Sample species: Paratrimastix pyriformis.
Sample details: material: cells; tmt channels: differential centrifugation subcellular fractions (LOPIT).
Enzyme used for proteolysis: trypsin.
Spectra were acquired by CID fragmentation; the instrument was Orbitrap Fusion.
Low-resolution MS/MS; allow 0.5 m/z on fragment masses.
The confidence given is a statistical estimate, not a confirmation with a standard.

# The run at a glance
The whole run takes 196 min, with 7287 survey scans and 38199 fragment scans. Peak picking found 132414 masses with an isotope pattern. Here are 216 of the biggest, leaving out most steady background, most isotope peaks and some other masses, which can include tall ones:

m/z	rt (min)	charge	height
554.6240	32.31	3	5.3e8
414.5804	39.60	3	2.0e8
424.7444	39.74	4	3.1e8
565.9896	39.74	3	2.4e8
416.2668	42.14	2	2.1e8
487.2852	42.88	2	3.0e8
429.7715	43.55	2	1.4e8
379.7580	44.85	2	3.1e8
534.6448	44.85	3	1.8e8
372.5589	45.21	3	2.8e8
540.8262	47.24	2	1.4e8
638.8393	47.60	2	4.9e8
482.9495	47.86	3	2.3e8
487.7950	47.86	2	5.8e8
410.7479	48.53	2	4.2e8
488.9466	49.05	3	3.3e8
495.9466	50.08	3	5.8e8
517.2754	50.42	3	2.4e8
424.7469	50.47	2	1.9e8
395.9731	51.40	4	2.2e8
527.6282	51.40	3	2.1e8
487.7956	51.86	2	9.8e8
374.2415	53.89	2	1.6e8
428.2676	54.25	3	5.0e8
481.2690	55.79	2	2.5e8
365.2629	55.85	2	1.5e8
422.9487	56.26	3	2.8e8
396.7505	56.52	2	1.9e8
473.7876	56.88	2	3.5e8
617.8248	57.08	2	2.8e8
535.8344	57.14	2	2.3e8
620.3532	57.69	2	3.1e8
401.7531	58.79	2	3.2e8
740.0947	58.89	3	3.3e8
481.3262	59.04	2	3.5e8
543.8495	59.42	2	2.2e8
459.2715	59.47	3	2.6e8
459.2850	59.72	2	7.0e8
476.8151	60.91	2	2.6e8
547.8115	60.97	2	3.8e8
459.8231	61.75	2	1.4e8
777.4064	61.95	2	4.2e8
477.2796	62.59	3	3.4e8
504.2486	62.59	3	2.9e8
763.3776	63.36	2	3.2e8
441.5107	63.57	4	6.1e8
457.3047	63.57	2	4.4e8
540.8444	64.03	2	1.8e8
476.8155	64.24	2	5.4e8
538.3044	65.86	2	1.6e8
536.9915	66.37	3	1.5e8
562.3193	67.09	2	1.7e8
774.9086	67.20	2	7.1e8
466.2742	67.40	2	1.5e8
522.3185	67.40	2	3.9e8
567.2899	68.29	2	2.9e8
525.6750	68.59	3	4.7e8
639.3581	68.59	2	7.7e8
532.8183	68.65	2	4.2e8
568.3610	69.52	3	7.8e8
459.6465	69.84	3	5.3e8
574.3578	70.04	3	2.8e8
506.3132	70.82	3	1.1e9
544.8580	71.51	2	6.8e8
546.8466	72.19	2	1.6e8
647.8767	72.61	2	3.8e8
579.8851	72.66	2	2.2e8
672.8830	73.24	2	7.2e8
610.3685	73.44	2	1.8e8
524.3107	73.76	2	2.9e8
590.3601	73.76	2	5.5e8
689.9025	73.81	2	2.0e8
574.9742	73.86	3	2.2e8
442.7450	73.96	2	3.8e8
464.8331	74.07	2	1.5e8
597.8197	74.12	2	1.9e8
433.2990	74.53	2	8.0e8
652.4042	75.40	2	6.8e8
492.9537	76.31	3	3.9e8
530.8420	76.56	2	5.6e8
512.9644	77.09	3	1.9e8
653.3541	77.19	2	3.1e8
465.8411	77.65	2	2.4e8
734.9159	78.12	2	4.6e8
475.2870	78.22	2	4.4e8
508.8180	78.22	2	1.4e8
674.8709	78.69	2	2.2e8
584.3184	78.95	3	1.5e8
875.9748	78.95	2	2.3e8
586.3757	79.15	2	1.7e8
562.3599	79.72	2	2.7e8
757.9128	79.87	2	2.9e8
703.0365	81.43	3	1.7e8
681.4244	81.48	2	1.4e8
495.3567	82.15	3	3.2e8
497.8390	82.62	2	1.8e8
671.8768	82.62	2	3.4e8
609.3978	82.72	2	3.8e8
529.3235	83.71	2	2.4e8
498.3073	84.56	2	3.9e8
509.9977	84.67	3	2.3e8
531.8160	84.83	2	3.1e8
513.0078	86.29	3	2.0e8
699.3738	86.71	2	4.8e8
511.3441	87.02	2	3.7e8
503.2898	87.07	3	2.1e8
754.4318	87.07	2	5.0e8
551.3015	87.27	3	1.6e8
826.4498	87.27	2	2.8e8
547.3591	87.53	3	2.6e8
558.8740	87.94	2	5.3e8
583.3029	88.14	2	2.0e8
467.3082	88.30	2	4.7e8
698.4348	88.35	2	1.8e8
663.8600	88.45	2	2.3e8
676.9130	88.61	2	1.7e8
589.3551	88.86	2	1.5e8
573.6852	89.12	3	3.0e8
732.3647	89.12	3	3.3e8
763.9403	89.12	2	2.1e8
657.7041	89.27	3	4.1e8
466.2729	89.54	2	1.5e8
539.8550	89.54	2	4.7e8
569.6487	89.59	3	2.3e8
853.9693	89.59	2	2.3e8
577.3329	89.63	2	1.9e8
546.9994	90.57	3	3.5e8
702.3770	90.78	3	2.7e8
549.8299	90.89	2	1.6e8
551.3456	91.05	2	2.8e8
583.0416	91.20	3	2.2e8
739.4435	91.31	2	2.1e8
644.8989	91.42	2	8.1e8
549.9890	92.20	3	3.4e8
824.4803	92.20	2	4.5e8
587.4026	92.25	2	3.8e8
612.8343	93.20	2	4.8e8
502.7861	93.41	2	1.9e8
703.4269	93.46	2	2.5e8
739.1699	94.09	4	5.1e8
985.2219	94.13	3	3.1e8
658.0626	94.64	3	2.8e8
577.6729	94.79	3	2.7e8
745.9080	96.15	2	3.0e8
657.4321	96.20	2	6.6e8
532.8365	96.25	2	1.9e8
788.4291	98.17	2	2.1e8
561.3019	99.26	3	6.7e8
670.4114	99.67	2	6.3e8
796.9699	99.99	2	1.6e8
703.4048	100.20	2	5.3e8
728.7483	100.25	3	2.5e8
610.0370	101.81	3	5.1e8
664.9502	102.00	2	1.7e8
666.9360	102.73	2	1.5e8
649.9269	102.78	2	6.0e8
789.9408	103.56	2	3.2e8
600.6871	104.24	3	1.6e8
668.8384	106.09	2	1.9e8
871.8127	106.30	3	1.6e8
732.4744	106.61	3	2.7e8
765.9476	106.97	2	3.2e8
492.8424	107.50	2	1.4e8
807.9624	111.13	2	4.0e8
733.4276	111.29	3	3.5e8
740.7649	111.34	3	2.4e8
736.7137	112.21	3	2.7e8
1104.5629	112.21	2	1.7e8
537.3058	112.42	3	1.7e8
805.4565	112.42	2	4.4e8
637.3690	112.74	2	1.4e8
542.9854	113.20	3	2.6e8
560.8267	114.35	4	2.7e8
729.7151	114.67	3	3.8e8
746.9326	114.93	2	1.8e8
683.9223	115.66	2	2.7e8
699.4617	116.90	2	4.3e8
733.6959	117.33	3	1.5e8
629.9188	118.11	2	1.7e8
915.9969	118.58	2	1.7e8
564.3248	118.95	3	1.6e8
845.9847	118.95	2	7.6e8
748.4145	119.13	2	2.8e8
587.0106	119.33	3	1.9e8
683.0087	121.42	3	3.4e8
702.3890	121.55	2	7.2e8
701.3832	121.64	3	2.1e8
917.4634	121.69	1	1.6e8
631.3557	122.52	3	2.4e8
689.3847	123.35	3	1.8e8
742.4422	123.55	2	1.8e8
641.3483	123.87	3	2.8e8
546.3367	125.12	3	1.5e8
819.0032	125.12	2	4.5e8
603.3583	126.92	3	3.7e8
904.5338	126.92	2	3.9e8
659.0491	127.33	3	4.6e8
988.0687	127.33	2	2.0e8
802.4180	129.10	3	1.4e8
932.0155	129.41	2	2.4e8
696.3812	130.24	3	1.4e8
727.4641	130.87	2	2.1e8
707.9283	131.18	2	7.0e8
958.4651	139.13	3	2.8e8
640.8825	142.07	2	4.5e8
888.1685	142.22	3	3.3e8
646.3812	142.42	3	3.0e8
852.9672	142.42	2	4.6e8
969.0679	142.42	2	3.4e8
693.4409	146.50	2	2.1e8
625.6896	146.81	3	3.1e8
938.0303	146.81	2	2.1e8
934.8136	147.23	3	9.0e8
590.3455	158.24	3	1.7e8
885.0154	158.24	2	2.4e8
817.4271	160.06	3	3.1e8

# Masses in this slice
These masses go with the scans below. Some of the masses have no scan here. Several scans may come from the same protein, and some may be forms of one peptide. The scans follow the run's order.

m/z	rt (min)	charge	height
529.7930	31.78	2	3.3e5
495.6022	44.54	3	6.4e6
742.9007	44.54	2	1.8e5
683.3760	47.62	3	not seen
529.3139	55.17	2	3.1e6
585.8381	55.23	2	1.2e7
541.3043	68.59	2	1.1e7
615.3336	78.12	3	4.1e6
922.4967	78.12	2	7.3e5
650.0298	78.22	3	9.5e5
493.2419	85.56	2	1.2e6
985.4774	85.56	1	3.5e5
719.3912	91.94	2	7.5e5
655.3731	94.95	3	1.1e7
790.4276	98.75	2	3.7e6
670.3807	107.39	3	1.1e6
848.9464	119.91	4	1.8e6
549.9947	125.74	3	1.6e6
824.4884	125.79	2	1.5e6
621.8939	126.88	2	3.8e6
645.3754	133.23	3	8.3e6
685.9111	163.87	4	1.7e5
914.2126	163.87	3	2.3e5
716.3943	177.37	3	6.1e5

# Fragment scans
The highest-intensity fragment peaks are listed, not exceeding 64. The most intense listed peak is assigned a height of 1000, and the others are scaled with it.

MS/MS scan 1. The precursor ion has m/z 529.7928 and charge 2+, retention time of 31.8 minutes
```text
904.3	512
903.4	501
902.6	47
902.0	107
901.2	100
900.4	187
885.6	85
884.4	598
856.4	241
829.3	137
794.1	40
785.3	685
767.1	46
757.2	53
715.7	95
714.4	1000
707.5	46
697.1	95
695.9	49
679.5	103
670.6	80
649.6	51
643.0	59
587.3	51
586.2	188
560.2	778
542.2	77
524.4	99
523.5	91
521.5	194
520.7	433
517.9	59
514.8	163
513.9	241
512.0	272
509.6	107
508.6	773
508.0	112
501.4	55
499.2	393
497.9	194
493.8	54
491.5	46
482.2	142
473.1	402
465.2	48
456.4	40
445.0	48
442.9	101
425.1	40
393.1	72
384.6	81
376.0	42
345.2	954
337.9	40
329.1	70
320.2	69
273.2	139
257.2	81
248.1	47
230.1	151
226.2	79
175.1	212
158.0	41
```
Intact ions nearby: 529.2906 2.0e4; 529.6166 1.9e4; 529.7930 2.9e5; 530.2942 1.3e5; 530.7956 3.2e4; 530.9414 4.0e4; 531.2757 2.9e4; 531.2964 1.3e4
Fragment assignments: {"158.0": "y1-NH3", "175.1": "y1", "345.2": "b1", "473.1": "b2", "482.2": "y4-NH3", "499.2": "y4", "520.7": "prec-H2O++", "542.2": "b3-H2O", "560.2": "b3", "586.2": "y5", "587.3": "y5 13C", "714.4": "y6", "785.3": "b5", "856.4": "a6", "884.4": "b6", "885.6": "b6 13C"}
Suggested sequence: [+229.1629]-DQSPQVR (confidence 99%)
Source protein: Uncharacterized protein (PAPYR_7483, A0ABQ8UD57)

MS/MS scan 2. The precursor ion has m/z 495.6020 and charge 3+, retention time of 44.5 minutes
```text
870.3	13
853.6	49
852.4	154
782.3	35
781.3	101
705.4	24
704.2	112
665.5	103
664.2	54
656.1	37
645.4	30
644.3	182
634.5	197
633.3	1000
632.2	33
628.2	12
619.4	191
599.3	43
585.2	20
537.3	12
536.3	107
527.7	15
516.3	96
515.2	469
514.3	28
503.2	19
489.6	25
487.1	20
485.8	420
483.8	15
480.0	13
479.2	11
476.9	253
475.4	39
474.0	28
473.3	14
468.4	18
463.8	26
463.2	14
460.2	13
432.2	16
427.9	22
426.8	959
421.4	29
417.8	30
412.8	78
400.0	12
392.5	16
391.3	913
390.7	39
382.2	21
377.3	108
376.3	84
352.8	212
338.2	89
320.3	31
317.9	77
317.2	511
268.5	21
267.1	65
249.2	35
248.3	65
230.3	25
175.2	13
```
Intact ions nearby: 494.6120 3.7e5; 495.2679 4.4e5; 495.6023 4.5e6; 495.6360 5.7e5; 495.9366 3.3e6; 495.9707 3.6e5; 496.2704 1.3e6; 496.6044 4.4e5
Fragment assignments: {"317.2": "y3++", "352.8": "y4++", "376.3": "y1", "391.3": "b5++", "426.8": "b6++", "475.4": "b7++", "476.9": "y6-H2O++", "485.8": "y6++", "515.2": "b3", "516.3": "b3 13C", "536.3": "y2", "537.3": "y2 13C", "633.3": "y3", "634.5": "y3 13C", "644.3": "b4", "645.4": "b4 13C", "704.2": "y4", "705.4": "y4 13C", "781.3": "b5", "782.3": "b5 13C", "852.4": "b6", "853.6": "b6 13C"}
Suggested sequence: [+229.1629]-AVDEHAPC[+57.0215]K[+229.1629] (confidence 99%)
Source protein: Uncharacterized protein (PAPYR_7483, A0ABQ8UD57)

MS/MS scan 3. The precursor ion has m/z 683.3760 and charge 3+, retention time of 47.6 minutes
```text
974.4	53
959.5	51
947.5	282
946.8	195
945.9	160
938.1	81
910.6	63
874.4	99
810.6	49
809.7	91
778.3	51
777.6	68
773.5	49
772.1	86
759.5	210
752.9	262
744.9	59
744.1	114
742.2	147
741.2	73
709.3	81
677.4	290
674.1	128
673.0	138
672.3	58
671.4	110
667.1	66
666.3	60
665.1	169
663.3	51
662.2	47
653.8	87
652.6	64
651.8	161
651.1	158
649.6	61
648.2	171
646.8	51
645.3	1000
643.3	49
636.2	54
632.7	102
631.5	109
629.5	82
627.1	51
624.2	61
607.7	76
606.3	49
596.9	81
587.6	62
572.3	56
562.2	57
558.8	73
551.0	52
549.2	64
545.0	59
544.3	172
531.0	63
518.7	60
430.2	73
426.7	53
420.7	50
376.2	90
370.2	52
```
Fragment assignments: {"376.2": "y1", "544.3": "y3", "645.3": "b7++", "677.4": "prec-H2O+++", "709.3": "b8++", "744.1": "b9-H2O++", "752.9": "b9++", "759.5": "y5", "874.4": "y6 or y11++"}
Suggested sequence: [+229.1629]-AEEEK[+229.1629]EDQSPAK[+229.1629] (confidence 99%)
Source protein: Uncharacterized protein (PAPYR_7483, A0ABQ8UD57)

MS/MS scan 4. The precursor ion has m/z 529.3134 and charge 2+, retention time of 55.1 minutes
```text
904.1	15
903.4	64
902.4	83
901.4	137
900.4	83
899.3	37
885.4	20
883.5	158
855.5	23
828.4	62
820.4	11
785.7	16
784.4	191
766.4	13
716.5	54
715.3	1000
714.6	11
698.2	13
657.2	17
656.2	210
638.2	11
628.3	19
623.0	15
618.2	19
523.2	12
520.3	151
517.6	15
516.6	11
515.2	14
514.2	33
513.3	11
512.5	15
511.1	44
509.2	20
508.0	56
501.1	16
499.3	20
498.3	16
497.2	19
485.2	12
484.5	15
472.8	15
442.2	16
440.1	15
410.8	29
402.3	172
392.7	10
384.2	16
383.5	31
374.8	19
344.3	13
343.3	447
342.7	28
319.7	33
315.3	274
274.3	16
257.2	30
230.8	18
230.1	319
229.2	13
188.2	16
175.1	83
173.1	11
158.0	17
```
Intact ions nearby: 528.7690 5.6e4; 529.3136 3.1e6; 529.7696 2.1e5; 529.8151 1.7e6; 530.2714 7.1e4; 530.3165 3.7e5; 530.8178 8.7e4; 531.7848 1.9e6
Fragment assignments: {"175.1": "y1", "315.3": "a1", "343.3": "b1", "402.3": "y3", "514.2": "y4-NH3", "515.2": "y4-NH3 13C", "520.3": "prec-H2O++", "656.2": "b4", "657.2": "b4 13C", "715.3": "y6", "784.4": "b5", "855.5": "a6", "883.5": "b6"}
Suggested sequence: [+229.1629]-LPSEQVR (confidence 40%); [+229.1629]-IPSEQVR (confidence 40%)
Source protein: Uncharacterized protein (PAPYR_7483, A0ABQ8UD57), if the peptide is right

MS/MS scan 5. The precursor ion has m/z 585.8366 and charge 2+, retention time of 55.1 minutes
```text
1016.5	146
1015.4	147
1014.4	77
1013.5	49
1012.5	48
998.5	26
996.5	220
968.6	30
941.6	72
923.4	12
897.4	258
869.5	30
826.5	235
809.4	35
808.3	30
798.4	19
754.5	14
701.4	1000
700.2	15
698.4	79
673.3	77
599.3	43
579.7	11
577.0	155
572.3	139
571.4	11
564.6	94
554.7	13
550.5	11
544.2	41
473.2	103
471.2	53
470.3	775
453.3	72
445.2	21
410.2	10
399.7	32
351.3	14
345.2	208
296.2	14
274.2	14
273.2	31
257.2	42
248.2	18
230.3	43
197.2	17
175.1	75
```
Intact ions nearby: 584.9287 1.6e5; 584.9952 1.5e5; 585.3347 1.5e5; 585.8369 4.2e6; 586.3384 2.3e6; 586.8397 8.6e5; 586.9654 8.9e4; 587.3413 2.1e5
Fragment assignments: {"175.1": "y1", "257.2": "y2-NH3", "345.2": "b1", "445.2": "a2", "453.3": "y4-NH3", "470.3": "y4", "471.2": "y4 13C", "473.2": "b2", "544.2": "a3", "572.3": "b3", "577.0": "prec-H2O++", "599.3": "y5", "673.3": "a4", "698.4": "y6", "701.4": "b4", "798.4": "b5", "809.4": "y7-NH3", "826.5": "y7", "869.5": "a6", "897.4": "b6", "968.6": "a7", "996.5": "b7"}
Suggested sequence: [+229.1629]-DQVEPVVR (confidence 99%)
Source protein: Uncharacterized protein (PAPYR_7483, A0ABQ8UD57)

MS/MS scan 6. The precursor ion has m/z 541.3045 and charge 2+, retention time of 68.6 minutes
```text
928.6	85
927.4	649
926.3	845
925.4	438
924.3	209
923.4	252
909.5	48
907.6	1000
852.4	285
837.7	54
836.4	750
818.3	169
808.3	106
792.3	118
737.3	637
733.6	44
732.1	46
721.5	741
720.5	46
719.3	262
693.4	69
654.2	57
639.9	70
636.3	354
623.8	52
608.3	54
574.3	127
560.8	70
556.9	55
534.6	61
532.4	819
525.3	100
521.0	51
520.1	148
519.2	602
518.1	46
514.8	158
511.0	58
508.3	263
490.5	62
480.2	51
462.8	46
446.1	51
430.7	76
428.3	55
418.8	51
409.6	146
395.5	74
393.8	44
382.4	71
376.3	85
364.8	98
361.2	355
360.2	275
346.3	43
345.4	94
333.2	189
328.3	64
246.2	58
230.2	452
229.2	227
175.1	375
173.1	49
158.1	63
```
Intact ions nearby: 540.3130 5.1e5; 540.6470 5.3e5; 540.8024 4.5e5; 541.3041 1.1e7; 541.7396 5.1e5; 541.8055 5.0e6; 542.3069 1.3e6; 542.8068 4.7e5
Fragment assignments: {"158.1": "y1-NH3", "175.1": "y1", "229.2": "y2-NH3", "246.2": "y2", "328.3": "y3-NH3", "333.2": "a1", "345.4": "y3", "361.2": "b1", "428.3": "y4-H2O", "446.1": "y4", "480.2": "a2", "508.3": "b2", "532.4": "prec-H2O++", "574.3": "y5", "608.3": "a3", "636.3": "b3", "719.3": "b4-H2O", "721.5": "y6", "737.3": "b4", "818.3": "b5-H2O", "836.4": "b5", "907.6": "b6"}
Suggested sequence: [+229.1629]-MFQTVAR (confidence 99%)
Source protein: Uncharacterized protein (PAPYR_7483, A0ABQ8UD57)

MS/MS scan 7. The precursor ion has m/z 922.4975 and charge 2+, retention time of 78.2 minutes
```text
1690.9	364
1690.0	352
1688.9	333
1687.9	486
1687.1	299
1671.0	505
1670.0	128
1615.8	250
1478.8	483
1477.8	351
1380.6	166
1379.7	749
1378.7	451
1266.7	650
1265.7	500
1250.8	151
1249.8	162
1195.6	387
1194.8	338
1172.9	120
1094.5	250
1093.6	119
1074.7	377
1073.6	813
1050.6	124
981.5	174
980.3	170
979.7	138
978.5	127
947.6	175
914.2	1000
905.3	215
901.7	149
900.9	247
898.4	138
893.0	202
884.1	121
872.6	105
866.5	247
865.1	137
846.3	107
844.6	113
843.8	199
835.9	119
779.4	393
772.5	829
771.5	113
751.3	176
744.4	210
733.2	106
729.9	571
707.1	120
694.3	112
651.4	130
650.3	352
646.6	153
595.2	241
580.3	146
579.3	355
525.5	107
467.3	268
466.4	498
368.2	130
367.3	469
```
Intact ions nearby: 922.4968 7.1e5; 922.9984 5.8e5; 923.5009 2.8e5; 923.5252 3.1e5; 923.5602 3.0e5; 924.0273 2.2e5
Fragment assignments: {"367.3": "b1", "368.2": "b1 13C", "466.4": "b2", "467.3": "y3", "525.5": "b8++", "579.3": "b3", "580.3": "b3 13C", "595.2": "y4", "650.3": "b4", "651.4": "b4 13C", "866.5": "y7", "978.5": "b7", "980.3": "y8", "1093.6": "y9", "1194.8": "y10", "1249.8": "b10", "1250.8": "b10 13C", "1265.7": "y11", "1378.7": "y12", "1477.8": "y13", "1670.0": "b13"}
Suggested sequence: [+229.1629]-HVLATLNAAEQYER (confidence 99%)
Source protein: Uncharacterized protein (PAPYR_7483, A0ABQ8UD57)

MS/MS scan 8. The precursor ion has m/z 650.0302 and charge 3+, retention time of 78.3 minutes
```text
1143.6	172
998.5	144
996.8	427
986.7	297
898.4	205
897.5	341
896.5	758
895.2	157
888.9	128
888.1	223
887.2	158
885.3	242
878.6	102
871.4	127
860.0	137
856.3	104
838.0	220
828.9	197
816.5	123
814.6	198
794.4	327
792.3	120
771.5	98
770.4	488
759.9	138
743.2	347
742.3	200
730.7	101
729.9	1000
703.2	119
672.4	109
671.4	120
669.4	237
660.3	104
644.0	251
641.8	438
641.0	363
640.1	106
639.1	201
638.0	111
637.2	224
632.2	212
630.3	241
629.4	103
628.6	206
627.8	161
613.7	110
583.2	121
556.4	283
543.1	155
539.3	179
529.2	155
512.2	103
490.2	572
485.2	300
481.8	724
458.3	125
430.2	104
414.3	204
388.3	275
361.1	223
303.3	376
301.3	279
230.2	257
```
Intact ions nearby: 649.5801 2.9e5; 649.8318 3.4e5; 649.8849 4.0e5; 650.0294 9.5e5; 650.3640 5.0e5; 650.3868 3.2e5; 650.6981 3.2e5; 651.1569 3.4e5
Fragment assignments: {"303.3": "y5++", "361.1": "y3", "430.2": "b2", "481.8": "y6++", "490.2": "y4", "539.3": "y7++", "543.1": "b3", "644.0": "prec-H2O+++", "671.4": "b5", "703.2": "y11++", "729.9": "b10++", "742.3": "b6", "759.9": "y12++", "794.4": "b11++", "816.5": "y13++", "838.0": "b12++", "871.4": "b7", "878.6": "b13-H2O++", "986.7": "b8"}
Suggested sequence: [+229.1629]-SLLGAAEDK[+229.1629]DESVR (confidence 99%)
Source protein: Uncharacterized protein (PAPYR_7483, A0ABQ8UD57)

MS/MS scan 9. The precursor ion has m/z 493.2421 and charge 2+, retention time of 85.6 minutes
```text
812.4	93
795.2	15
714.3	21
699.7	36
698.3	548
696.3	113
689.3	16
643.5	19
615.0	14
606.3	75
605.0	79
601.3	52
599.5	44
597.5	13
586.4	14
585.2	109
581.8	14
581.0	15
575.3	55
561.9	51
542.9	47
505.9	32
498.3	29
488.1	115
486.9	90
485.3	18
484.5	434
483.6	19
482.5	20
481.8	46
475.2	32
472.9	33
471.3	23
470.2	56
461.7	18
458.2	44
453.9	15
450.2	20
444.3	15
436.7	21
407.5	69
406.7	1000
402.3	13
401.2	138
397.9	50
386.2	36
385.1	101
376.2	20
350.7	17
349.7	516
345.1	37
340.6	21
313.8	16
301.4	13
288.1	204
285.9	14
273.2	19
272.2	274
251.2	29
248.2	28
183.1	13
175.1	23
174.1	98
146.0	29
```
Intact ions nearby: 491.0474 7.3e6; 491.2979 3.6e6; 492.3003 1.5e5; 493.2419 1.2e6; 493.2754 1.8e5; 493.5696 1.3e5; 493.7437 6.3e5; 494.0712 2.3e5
Fragment assignments: {"146.0": "a1", "174.1": "b1", "175.1": "y1", "272.2": "y2", "288.1": "b2", "349.7": "y6++", "385.1": "b3", "386.2": "b3 13C", "401.2": "y3", "402.3": "y3 13C", "406.7": "y7++", "484.5": "prec-H2O++", "488.1": "y4", "498.3": "b4", "585.2": "b5", "601.3": "y5", "696.3": "b6-H2O", "698.3": "y6", "714.3": "b6", "812.4": "y7"}
Suggested sequence: [+42.0106]-MNPLSEPR (confidence 99%)
Source protein: Uncharacterized protein (PAPYR_7483, A0ABQ8UD57)

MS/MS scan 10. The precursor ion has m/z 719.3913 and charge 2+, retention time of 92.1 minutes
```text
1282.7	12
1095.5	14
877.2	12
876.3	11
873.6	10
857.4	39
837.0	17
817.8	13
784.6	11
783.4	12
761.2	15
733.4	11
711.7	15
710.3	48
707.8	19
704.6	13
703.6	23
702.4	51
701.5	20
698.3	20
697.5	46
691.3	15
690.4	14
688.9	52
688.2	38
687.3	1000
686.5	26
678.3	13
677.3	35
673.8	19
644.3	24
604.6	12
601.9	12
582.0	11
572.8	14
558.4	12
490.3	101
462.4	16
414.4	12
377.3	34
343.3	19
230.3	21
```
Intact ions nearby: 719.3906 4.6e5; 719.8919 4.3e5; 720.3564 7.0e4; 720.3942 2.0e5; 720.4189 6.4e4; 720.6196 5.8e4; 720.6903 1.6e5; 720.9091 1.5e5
Fragment assignments: {"677.3": "y7", "678.3": "y7 13C", "710.3": "prec-H2O++"}
Suggested sequence: [+229.1629]-LAM[+15.9949]AEGFGIAGR (confidence 90%)
Source protein: Uncharacterized protein (PAPYR_7483, A0ABQ8UD57)

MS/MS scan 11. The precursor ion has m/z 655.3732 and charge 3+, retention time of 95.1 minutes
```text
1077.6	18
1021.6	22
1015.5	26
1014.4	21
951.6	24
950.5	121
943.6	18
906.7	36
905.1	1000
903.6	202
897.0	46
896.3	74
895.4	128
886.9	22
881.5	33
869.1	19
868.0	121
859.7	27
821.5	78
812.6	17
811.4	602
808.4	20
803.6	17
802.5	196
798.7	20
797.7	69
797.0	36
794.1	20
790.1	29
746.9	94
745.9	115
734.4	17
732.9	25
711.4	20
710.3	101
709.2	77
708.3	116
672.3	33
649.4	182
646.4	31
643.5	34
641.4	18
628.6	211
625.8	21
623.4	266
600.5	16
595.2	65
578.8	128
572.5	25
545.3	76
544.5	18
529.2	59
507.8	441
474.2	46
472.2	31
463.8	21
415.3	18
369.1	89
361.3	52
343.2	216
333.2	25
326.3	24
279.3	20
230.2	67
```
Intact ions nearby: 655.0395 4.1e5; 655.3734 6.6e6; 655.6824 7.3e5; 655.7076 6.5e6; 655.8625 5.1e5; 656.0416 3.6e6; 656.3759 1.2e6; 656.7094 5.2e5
Fragment assignments: {"343.2": "y3", "361.3": "b1", "507.8": "y7++", "545.3": "b3", "572.5": "y8++", "649.4": "prec-H2O+++", "708.3": "b4", "710.3": "y10++", "745.9": "y11++", "802.5": "y12++ or b10-H2O++", "811.4": "b10++", "821.5": "b5", "895.4": "b12++", "943.6": "y6", "950.5": "b6", "951.6": "b6 13C", "1014.4": "y7", "1021.6": "b7"}
Suggested sequence: [+229.1629]-MLAYLEANK[+229.1629]EPAR (confidence 99%)
Source protein: Uncharacterized protein (PAPYR_7483, A0ABQ8UD57)

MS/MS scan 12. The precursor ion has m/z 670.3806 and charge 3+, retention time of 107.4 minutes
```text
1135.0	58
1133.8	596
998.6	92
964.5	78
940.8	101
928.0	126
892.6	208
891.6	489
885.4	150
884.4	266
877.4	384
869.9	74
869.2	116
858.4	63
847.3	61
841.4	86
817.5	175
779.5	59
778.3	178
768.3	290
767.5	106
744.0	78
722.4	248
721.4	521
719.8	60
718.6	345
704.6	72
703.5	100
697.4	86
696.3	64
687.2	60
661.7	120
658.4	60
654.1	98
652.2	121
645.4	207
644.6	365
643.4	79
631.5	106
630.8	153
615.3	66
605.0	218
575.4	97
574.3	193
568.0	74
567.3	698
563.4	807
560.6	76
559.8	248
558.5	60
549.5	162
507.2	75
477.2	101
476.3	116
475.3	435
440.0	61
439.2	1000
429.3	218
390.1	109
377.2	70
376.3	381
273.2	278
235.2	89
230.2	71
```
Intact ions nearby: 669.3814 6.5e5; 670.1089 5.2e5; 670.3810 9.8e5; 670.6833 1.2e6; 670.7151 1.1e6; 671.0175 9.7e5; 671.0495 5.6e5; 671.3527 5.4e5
Fragment assignments: {"376.3": "y1", "475.3": "y2", "476.3": "y2 13C", "559.8": "y7++", "563.4": "b8++ or b3", "574.3": "y3", "575.4": "y3 13C", "644.6": "b9++", "703.5": "y4-H2O", "718.6": "b10++", "721.4": "y4", "722.4": "y4 13C", "768.3": "b11++", "778.3": "b5", "884.4": "y5", "885.4": "y5 13C", "891.6": "b6", "892.6": "b6 13C"}
Suggested sequence: [+229.1629]-FEGSQLPHYFVVK[+229.1629] (confidence 99%)
Source protein: Uncharacterized protein (PAPYR_7483, A0ABQ8UD57)

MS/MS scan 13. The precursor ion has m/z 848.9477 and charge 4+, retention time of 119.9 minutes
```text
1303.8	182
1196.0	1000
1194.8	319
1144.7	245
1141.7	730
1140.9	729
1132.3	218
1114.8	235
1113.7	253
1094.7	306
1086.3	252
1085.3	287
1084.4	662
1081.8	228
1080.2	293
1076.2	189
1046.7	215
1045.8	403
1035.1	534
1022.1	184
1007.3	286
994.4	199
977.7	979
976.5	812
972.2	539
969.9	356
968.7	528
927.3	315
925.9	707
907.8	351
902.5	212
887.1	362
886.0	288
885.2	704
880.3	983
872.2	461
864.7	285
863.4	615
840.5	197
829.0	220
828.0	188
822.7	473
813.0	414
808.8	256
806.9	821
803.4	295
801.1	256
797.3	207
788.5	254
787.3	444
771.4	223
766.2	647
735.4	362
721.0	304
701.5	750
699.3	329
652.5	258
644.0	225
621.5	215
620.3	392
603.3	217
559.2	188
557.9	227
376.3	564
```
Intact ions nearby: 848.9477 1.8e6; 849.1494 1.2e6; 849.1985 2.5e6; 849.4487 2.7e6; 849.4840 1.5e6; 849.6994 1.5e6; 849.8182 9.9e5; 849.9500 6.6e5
Fragment assignments: {"376.3": "y1", "603.3": "y3-NH3", "620.3": "y3", "699.3": "b6", "721.0": "b12++ or y17+++", "735.4": "y4", "771.4": "b13++", "813.0": "y12++", "863.4": "y5", "885.2": "b15++", "887.1": "b23+++", "976.5": "y6", "1045.8": "y16++", "1084.4": "b19++", "1113.7": "y7", "1140.9": "b20++"}
Suggested sequence: [+229.1629]-GAAAQAYLEQAHTNLPAMVLHLQDEDK[+229.1629] (confidence 99%)
Source protein: Uncharacterized protein (PAPYR_7483, A0ABQ8UD57)

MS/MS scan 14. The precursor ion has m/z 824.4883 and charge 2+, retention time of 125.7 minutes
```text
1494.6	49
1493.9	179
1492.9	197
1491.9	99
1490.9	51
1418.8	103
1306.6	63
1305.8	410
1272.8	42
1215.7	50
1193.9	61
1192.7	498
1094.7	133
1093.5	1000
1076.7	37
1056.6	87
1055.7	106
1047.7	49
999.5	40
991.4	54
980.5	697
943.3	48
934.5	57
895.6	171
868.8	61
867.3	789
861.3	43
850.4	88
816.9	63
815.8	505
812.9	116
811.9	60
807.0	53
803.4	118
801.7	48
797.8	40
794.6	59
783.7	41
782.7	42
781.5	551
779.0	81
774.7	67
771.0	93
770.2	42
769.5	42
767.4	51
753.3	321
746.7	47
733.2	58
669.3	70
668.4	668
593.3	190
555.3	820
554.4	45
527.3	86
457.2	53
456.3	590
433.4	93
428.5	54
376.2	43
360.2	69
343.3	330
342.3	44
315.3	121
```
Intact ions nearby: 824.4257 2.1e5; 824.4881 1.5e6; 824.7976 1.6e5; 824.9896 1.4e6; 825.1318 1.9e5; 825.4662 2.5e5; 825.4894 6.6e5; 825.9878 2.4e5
Fragment assignments: {"315.3": "a1", "343.3": "b1", "376.2": "y1", "428.5": "a2", "433.4": "y2", "456.3": "b2", "457.2": "b2 13C", "527.3": "a3", "555.3": "b3", "593.3": "y3", "668.4": "b4", "669.3": "b4 13C", "753.3": "y4", "781.5": "b5", "782.7": "b5 13C", "815.8": "prec-H2O++", "850.4": "y5-NH3", "867.3": "y5", "895.6": "b6", "980.5": "y6", "1055.7": "b7", "1056.6": "b7 13C", "1093.5": "y7", "1094.7": "y7 13C", "1192.7": "y8", "1193.9": "y8 13C", "1215.7": "b8", "1272.8": "b9", "1305.8": "y9", "1306.6": "y9 13C"}
Suggested sequence: [+229.1629]-LLVLLNC[+57.0215]C[+57.0215]GK[+229.1629] (confidence 99%)
Source protein: Uncharacterized protein (PAPYR_7483, A0ABQ8UD57)

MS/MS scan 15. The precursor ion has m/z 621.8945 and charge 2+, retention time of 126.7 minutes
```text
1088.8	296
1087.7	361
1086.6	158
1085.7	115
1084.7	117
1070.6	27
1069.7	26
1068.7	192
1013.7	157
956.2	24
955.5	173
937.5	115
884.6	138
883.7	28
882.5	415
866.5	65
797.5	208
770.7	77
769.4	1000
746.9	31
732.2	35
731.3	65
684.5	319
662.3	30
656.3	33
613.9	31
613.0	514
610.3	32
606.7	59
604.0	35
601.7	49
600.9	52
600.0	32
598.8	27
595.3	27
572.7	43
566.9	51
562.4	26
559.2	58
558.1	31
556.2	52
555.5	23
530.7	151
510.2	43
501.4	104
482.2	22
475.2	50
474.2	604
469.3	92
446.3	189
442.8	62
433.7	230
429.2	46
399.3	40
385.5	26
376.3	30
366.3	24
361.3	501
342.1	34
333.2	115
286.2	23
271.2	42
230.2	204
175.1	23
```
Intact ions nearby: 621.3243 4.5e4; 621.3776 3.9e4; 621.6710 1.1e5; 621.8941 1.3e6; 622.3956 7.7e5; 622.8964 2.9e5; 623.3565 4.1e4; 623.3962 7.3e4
Fragment assignments: {"175.1": "y1", "333.2": "a1", "361.3": "b1", "429.2": "y4-NH3", "446.3": "y4 or a2", "474.2": "b2", "475.2": "b2 13C", "559.2": "y5", "613.0": "prec-H2O++", "684.5": "b4", "769.4": "y7", "797.5": "b5", "866.5": "b6-H2O", "882.5": "y8", "883.7": "y8 13C", "884.6": "b6", "937.5": "b7-H2O", "955.5": "b7", "1068.7": "b8", "1069.7": "b8 13C"}
Suggested sequence: [+229.1629]-MLPLISAIR (confidence 99%)
Source protein: Uncharacterized protein (PAPYR_7483, A0ABQ8UD57)

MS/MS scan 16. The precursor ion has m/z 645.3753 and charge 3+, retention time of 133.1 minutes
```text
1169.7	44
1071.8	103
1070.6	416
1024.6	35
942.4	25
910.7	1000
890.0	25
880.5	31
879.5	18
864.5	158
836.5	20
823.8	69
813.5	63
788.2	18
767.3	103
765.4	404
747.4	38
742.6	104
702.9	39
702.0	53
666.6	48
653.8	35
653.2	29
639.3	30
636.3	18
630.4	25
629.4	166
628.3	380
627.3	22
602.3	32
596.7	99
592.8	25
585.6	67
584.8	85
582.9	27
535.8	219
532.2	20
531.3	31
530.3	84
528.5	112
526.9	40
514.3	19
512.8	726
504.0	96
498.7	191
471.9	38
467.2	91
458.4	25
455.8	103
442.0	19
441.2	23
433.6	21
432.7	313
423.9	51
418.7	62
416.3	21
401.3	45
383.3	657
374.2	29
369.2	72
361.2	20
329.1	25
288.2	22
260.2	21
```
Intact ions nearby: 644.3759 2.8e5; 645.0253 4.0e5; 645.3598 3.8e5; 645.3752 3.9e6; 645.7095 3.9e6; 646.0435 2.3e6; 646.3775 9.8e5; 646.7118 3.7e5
Fragment assignments: {"288.2": "y2", "383.3": "y3-H2O or b5++", "401.3": "y3", "432.7": "b6++", "455.8": "y8++", "504.0": "b7-H2O++", "512.8": "b7++", "530.3": "y4", "531.3": "y4 13C", "535.8": "y9++", "585.6": "y10++", "596.7": "b9++", "628.3": "b4", "742.6": "y6", "747.4": "b5-H2O", "765.4": "b5", "767.3": "b12++", "813.5": "y7", "864.5": "b6", "880.5": "b14++", "910.7": "y8", "1024.6": "b7", "1070.6": "y9", "1071.8": "y9 13C", "1169.7": "y10"}
Suggested sequence: [+229.1629]-IGIDHVC[+57.0215]PALVELLR (confidence 99%)
Source protein: Uncharacterized protein (PAPYR_7483, A0ABQ8UD57)

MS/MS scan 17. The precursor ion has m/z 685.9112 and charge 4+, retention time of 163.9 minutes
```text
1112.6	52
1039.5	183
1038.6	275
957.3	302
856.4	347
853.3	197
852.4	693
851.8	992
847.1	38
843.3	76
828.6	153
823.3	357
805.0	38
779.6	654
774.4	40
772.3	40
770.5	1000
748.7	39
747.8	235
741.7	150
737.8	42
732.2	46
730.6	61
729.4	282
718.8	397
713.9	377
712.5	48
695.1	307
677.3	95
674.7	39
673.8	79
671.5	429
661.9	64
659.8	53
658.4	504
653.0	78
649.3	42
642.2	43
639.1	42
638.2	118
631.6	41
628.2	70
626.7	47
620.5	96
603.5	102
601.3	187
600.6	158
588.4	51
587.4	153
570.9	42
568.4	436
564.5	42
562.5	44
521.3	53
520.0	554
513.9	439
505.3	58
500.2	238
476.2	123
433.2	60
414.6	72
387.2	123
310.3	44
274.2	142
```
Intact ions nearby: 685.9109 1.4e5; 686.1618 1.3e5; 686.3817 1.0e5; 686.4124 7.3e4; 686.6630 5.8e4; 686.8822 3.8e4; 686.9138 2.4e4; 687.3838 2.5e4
Fragment assignments: {"274.2": "y2", "387.2": "y3", "500.2": "y4", "520.0": "y10++", "564.5": "b7++", "587.4": "y5", "588.4": "y5 13C", "601.3": "y11++", "658.4": "y6", "712.5": "y7-NH3", "713.9": "b10++", "729.4": "y7", "770.5": "b11++", "828.6": "y8", "851.8": "b12++", "957.3": "b14++", "1038.6": "y10", "1039.5": "y10 13C"}
Suggested sequence: [+229.1629]-GK[+229.1629]PPASMLGELYPLVAASLLVR (confidence 99%)
Source protein: Uncharacterized protein (PAPYR_7483, A0ABQ8UD57)

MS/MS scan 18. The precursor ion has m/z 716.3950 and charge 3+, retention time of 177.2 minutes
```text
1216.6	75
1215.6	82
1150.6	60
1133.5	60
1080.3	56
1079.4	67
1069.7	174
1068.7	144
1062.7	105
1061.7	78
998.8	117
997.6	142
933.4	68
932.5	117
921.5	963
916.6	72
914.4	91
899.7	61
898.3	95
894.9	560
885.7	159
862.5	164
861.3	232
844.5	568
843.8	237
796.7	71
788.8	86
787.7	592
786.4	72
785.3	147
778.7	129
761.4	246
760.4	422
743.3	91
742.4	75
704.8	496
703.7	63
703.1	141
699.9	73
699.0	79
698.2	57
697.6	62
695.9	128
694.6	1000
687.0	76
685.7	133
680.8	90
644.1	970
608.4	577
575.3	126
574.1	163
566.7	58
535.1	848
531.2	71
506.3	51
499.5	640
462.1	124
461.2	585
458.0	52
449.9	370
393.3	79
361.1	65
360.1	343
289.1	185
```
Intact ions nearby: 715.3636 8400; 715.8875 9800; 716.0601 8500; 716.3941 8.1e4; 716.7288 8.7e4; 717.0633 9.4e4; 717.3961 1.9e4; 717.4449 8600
Fragment assignments: {"289.1": "y2", "360.1": "y3", "361.1": "y3 13C", "449.9": "b7++", "461.2": "y4", "462.1": "y4 13C", "531.2": "y10-H2O++", "535.1": "b9++", "608.4": "b10++", "644.1": "b11++", "694.6": "b12++", "742.4": "y7-H2O", "743.3": "y7-NH3", "760.4": "y7", "761.4": "y7 13C", "785.3": "b6", "786.4": "b6 13C", "787.7": "b14++", "843.8": "b15++", "861.3": "y8", "885.7": "b16-H2O++", "894.9": "b16++", "914.4": "y9-H2O", "932.5": "y9", "933.4": "y9 13C", "997.6": "b8", "1068.7": "b9", "1079.4": "y10", "1080.3": "y10 13C", "1133.5": "y11-NH3", "1150.6": "y11", "1215.6": "b10", "1216.6": "b10 13C"}
Suggested sequence: [+229.1629]-GDLAAQLVAFATGELTANR (confidence 99%)
Source protein: Uncharacterized protein (PAPYR_7483, A0ABQ8UD57)

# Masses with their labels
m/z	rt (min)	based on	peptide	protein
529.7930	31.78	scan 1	[+229.1629]-DQSPQVR	Uncharacterized protein (A0ABQ8UD57)
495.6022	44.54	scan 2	[+229.1629]-AVDEHAPC[+57.0215]K[+229.1629]	Uncharacterized protein (A0ABQ8UD57)
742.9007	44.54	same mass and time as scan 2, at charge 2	[+229.1629]-AVDEHAPC[+57.0215]K[+229.1629]	Uncharacterized protein (A0ABQ8UD57)
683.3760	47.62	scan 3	[+229.1629]-AEEEK[+229.1629]EDQSPAK[+229.1629]	Uncharacterized protein (A0ABQ8UD57)
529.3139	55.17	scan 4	[+229.1629]-LPSEQVR (only a guess)	Uncharacterized protein (A0ABQ8UD57), if the peptide is right
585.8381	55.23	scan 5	[+229.1629]-DQVEPVVR	Uncharacterized protein (A0ABQ8UD57)
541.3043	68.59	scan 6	[+229.1629]-MFQTVAR	Uncharacterized protein (A0ABQ8UD57)
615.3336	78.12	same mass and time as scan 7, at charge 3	[+229.1629]-HVLATLNAAEQYER	Uncharacterized protein (A0ABQ8UD57)
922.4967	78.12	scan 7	[+229.1629]-HVLATLNAAEQYER	Uncharacterized protein (A0ABQ8UD57)
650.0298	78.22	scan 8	[+229.1629]-SLLGAAEDK[+229.1629]DESVR	Uncharacterized protein (A0ABQ8UD57)
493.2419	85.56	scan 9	[+42.0106]-MNPLSEPR	Uncharacterized protein (A0ABQ8UD57)
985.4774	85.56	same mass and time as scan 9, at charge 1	[+42.0106]-MNPLSEPR	Uncharacterized protein (A0ABQ8UD57)
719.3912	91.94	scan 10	[+229.1629]-LAM[+15.9949]AEGFGIAGR	Uncharacterized protein (A0ABQ8UD57)
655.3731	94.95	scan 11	[+229.1629]-MLAYLEANK[+229.1629]EPAR	Uncharacterized protein (A0ABQ8UD57)
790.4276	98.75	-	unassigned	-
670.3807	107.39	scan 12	[+229.1629]-FEGSQLPHYFVVK[+229.1629]	Uncharacterized protein (A0ABQ8UD57)
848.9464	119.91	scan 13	[+229.1629]-GAAAQAYLEQAHTNLPAMVLHLQDEDK[+229.1629]	Uncharacterized protein (A0ABQ8UD57)
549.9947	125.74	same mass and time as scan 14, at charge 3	[+229.1629]-LLVLLNC[+57.0215]C[+57.0215]GK[+229.1629]	Uncharacterized protein (A0ABQ8UD57)
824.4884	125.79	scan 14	[+229.1629]-LLVLLNC[+57.0215]C[+57.0215]GK[+229.1629]	Uncharacterized protein (A0ABQ8UD57)
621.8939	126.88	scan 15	[+229.1629]-MLPLISAIR	Uncharacterized protein (A0ABQ8UD57)
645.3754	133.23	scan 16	[+229.1629]-IGIDHVC[+57.0215]PALVELLR	Uncharacterized protein (A0ABQ8UD57)
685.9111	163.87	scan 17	[+229.1629]-GK[+229.1629]PPASMLGELYPLVAASLLVR	Uncharacterized protein (A0ABQ8UD57)
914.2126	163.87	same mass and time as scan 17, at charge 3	[+229.1629]-GK[+229.1629]PPASMLGELYPLVAASLLVR	Uncharacterized protein (A0ABQ8UD57)
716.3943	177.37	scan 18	[+229.1629]-GDLAAQLVAFATGELTANR	Uncharacterized protein (A0ABQ8UD57)

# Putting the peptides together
- Scans 1, 2, 3, 5, 6, 7, 8, 9, 10, 11, 12, 13, 14, 15, 16, 17 and 18: 17 peptides of Uncharacterized protein (PAPYR_7483, A0ABQ8UD57). These scans cover residues 1-8, 22-35, 92-110, 143-155, 179-187, 577-586, 623-635, 727-738, 1087-1098, 1299-1306, 1357-1363, 1374-1387, 1415-1436, 1635-1643, 1742-1768 and 1867-1888 of its 1901 residues. Scan 4 may belong here too.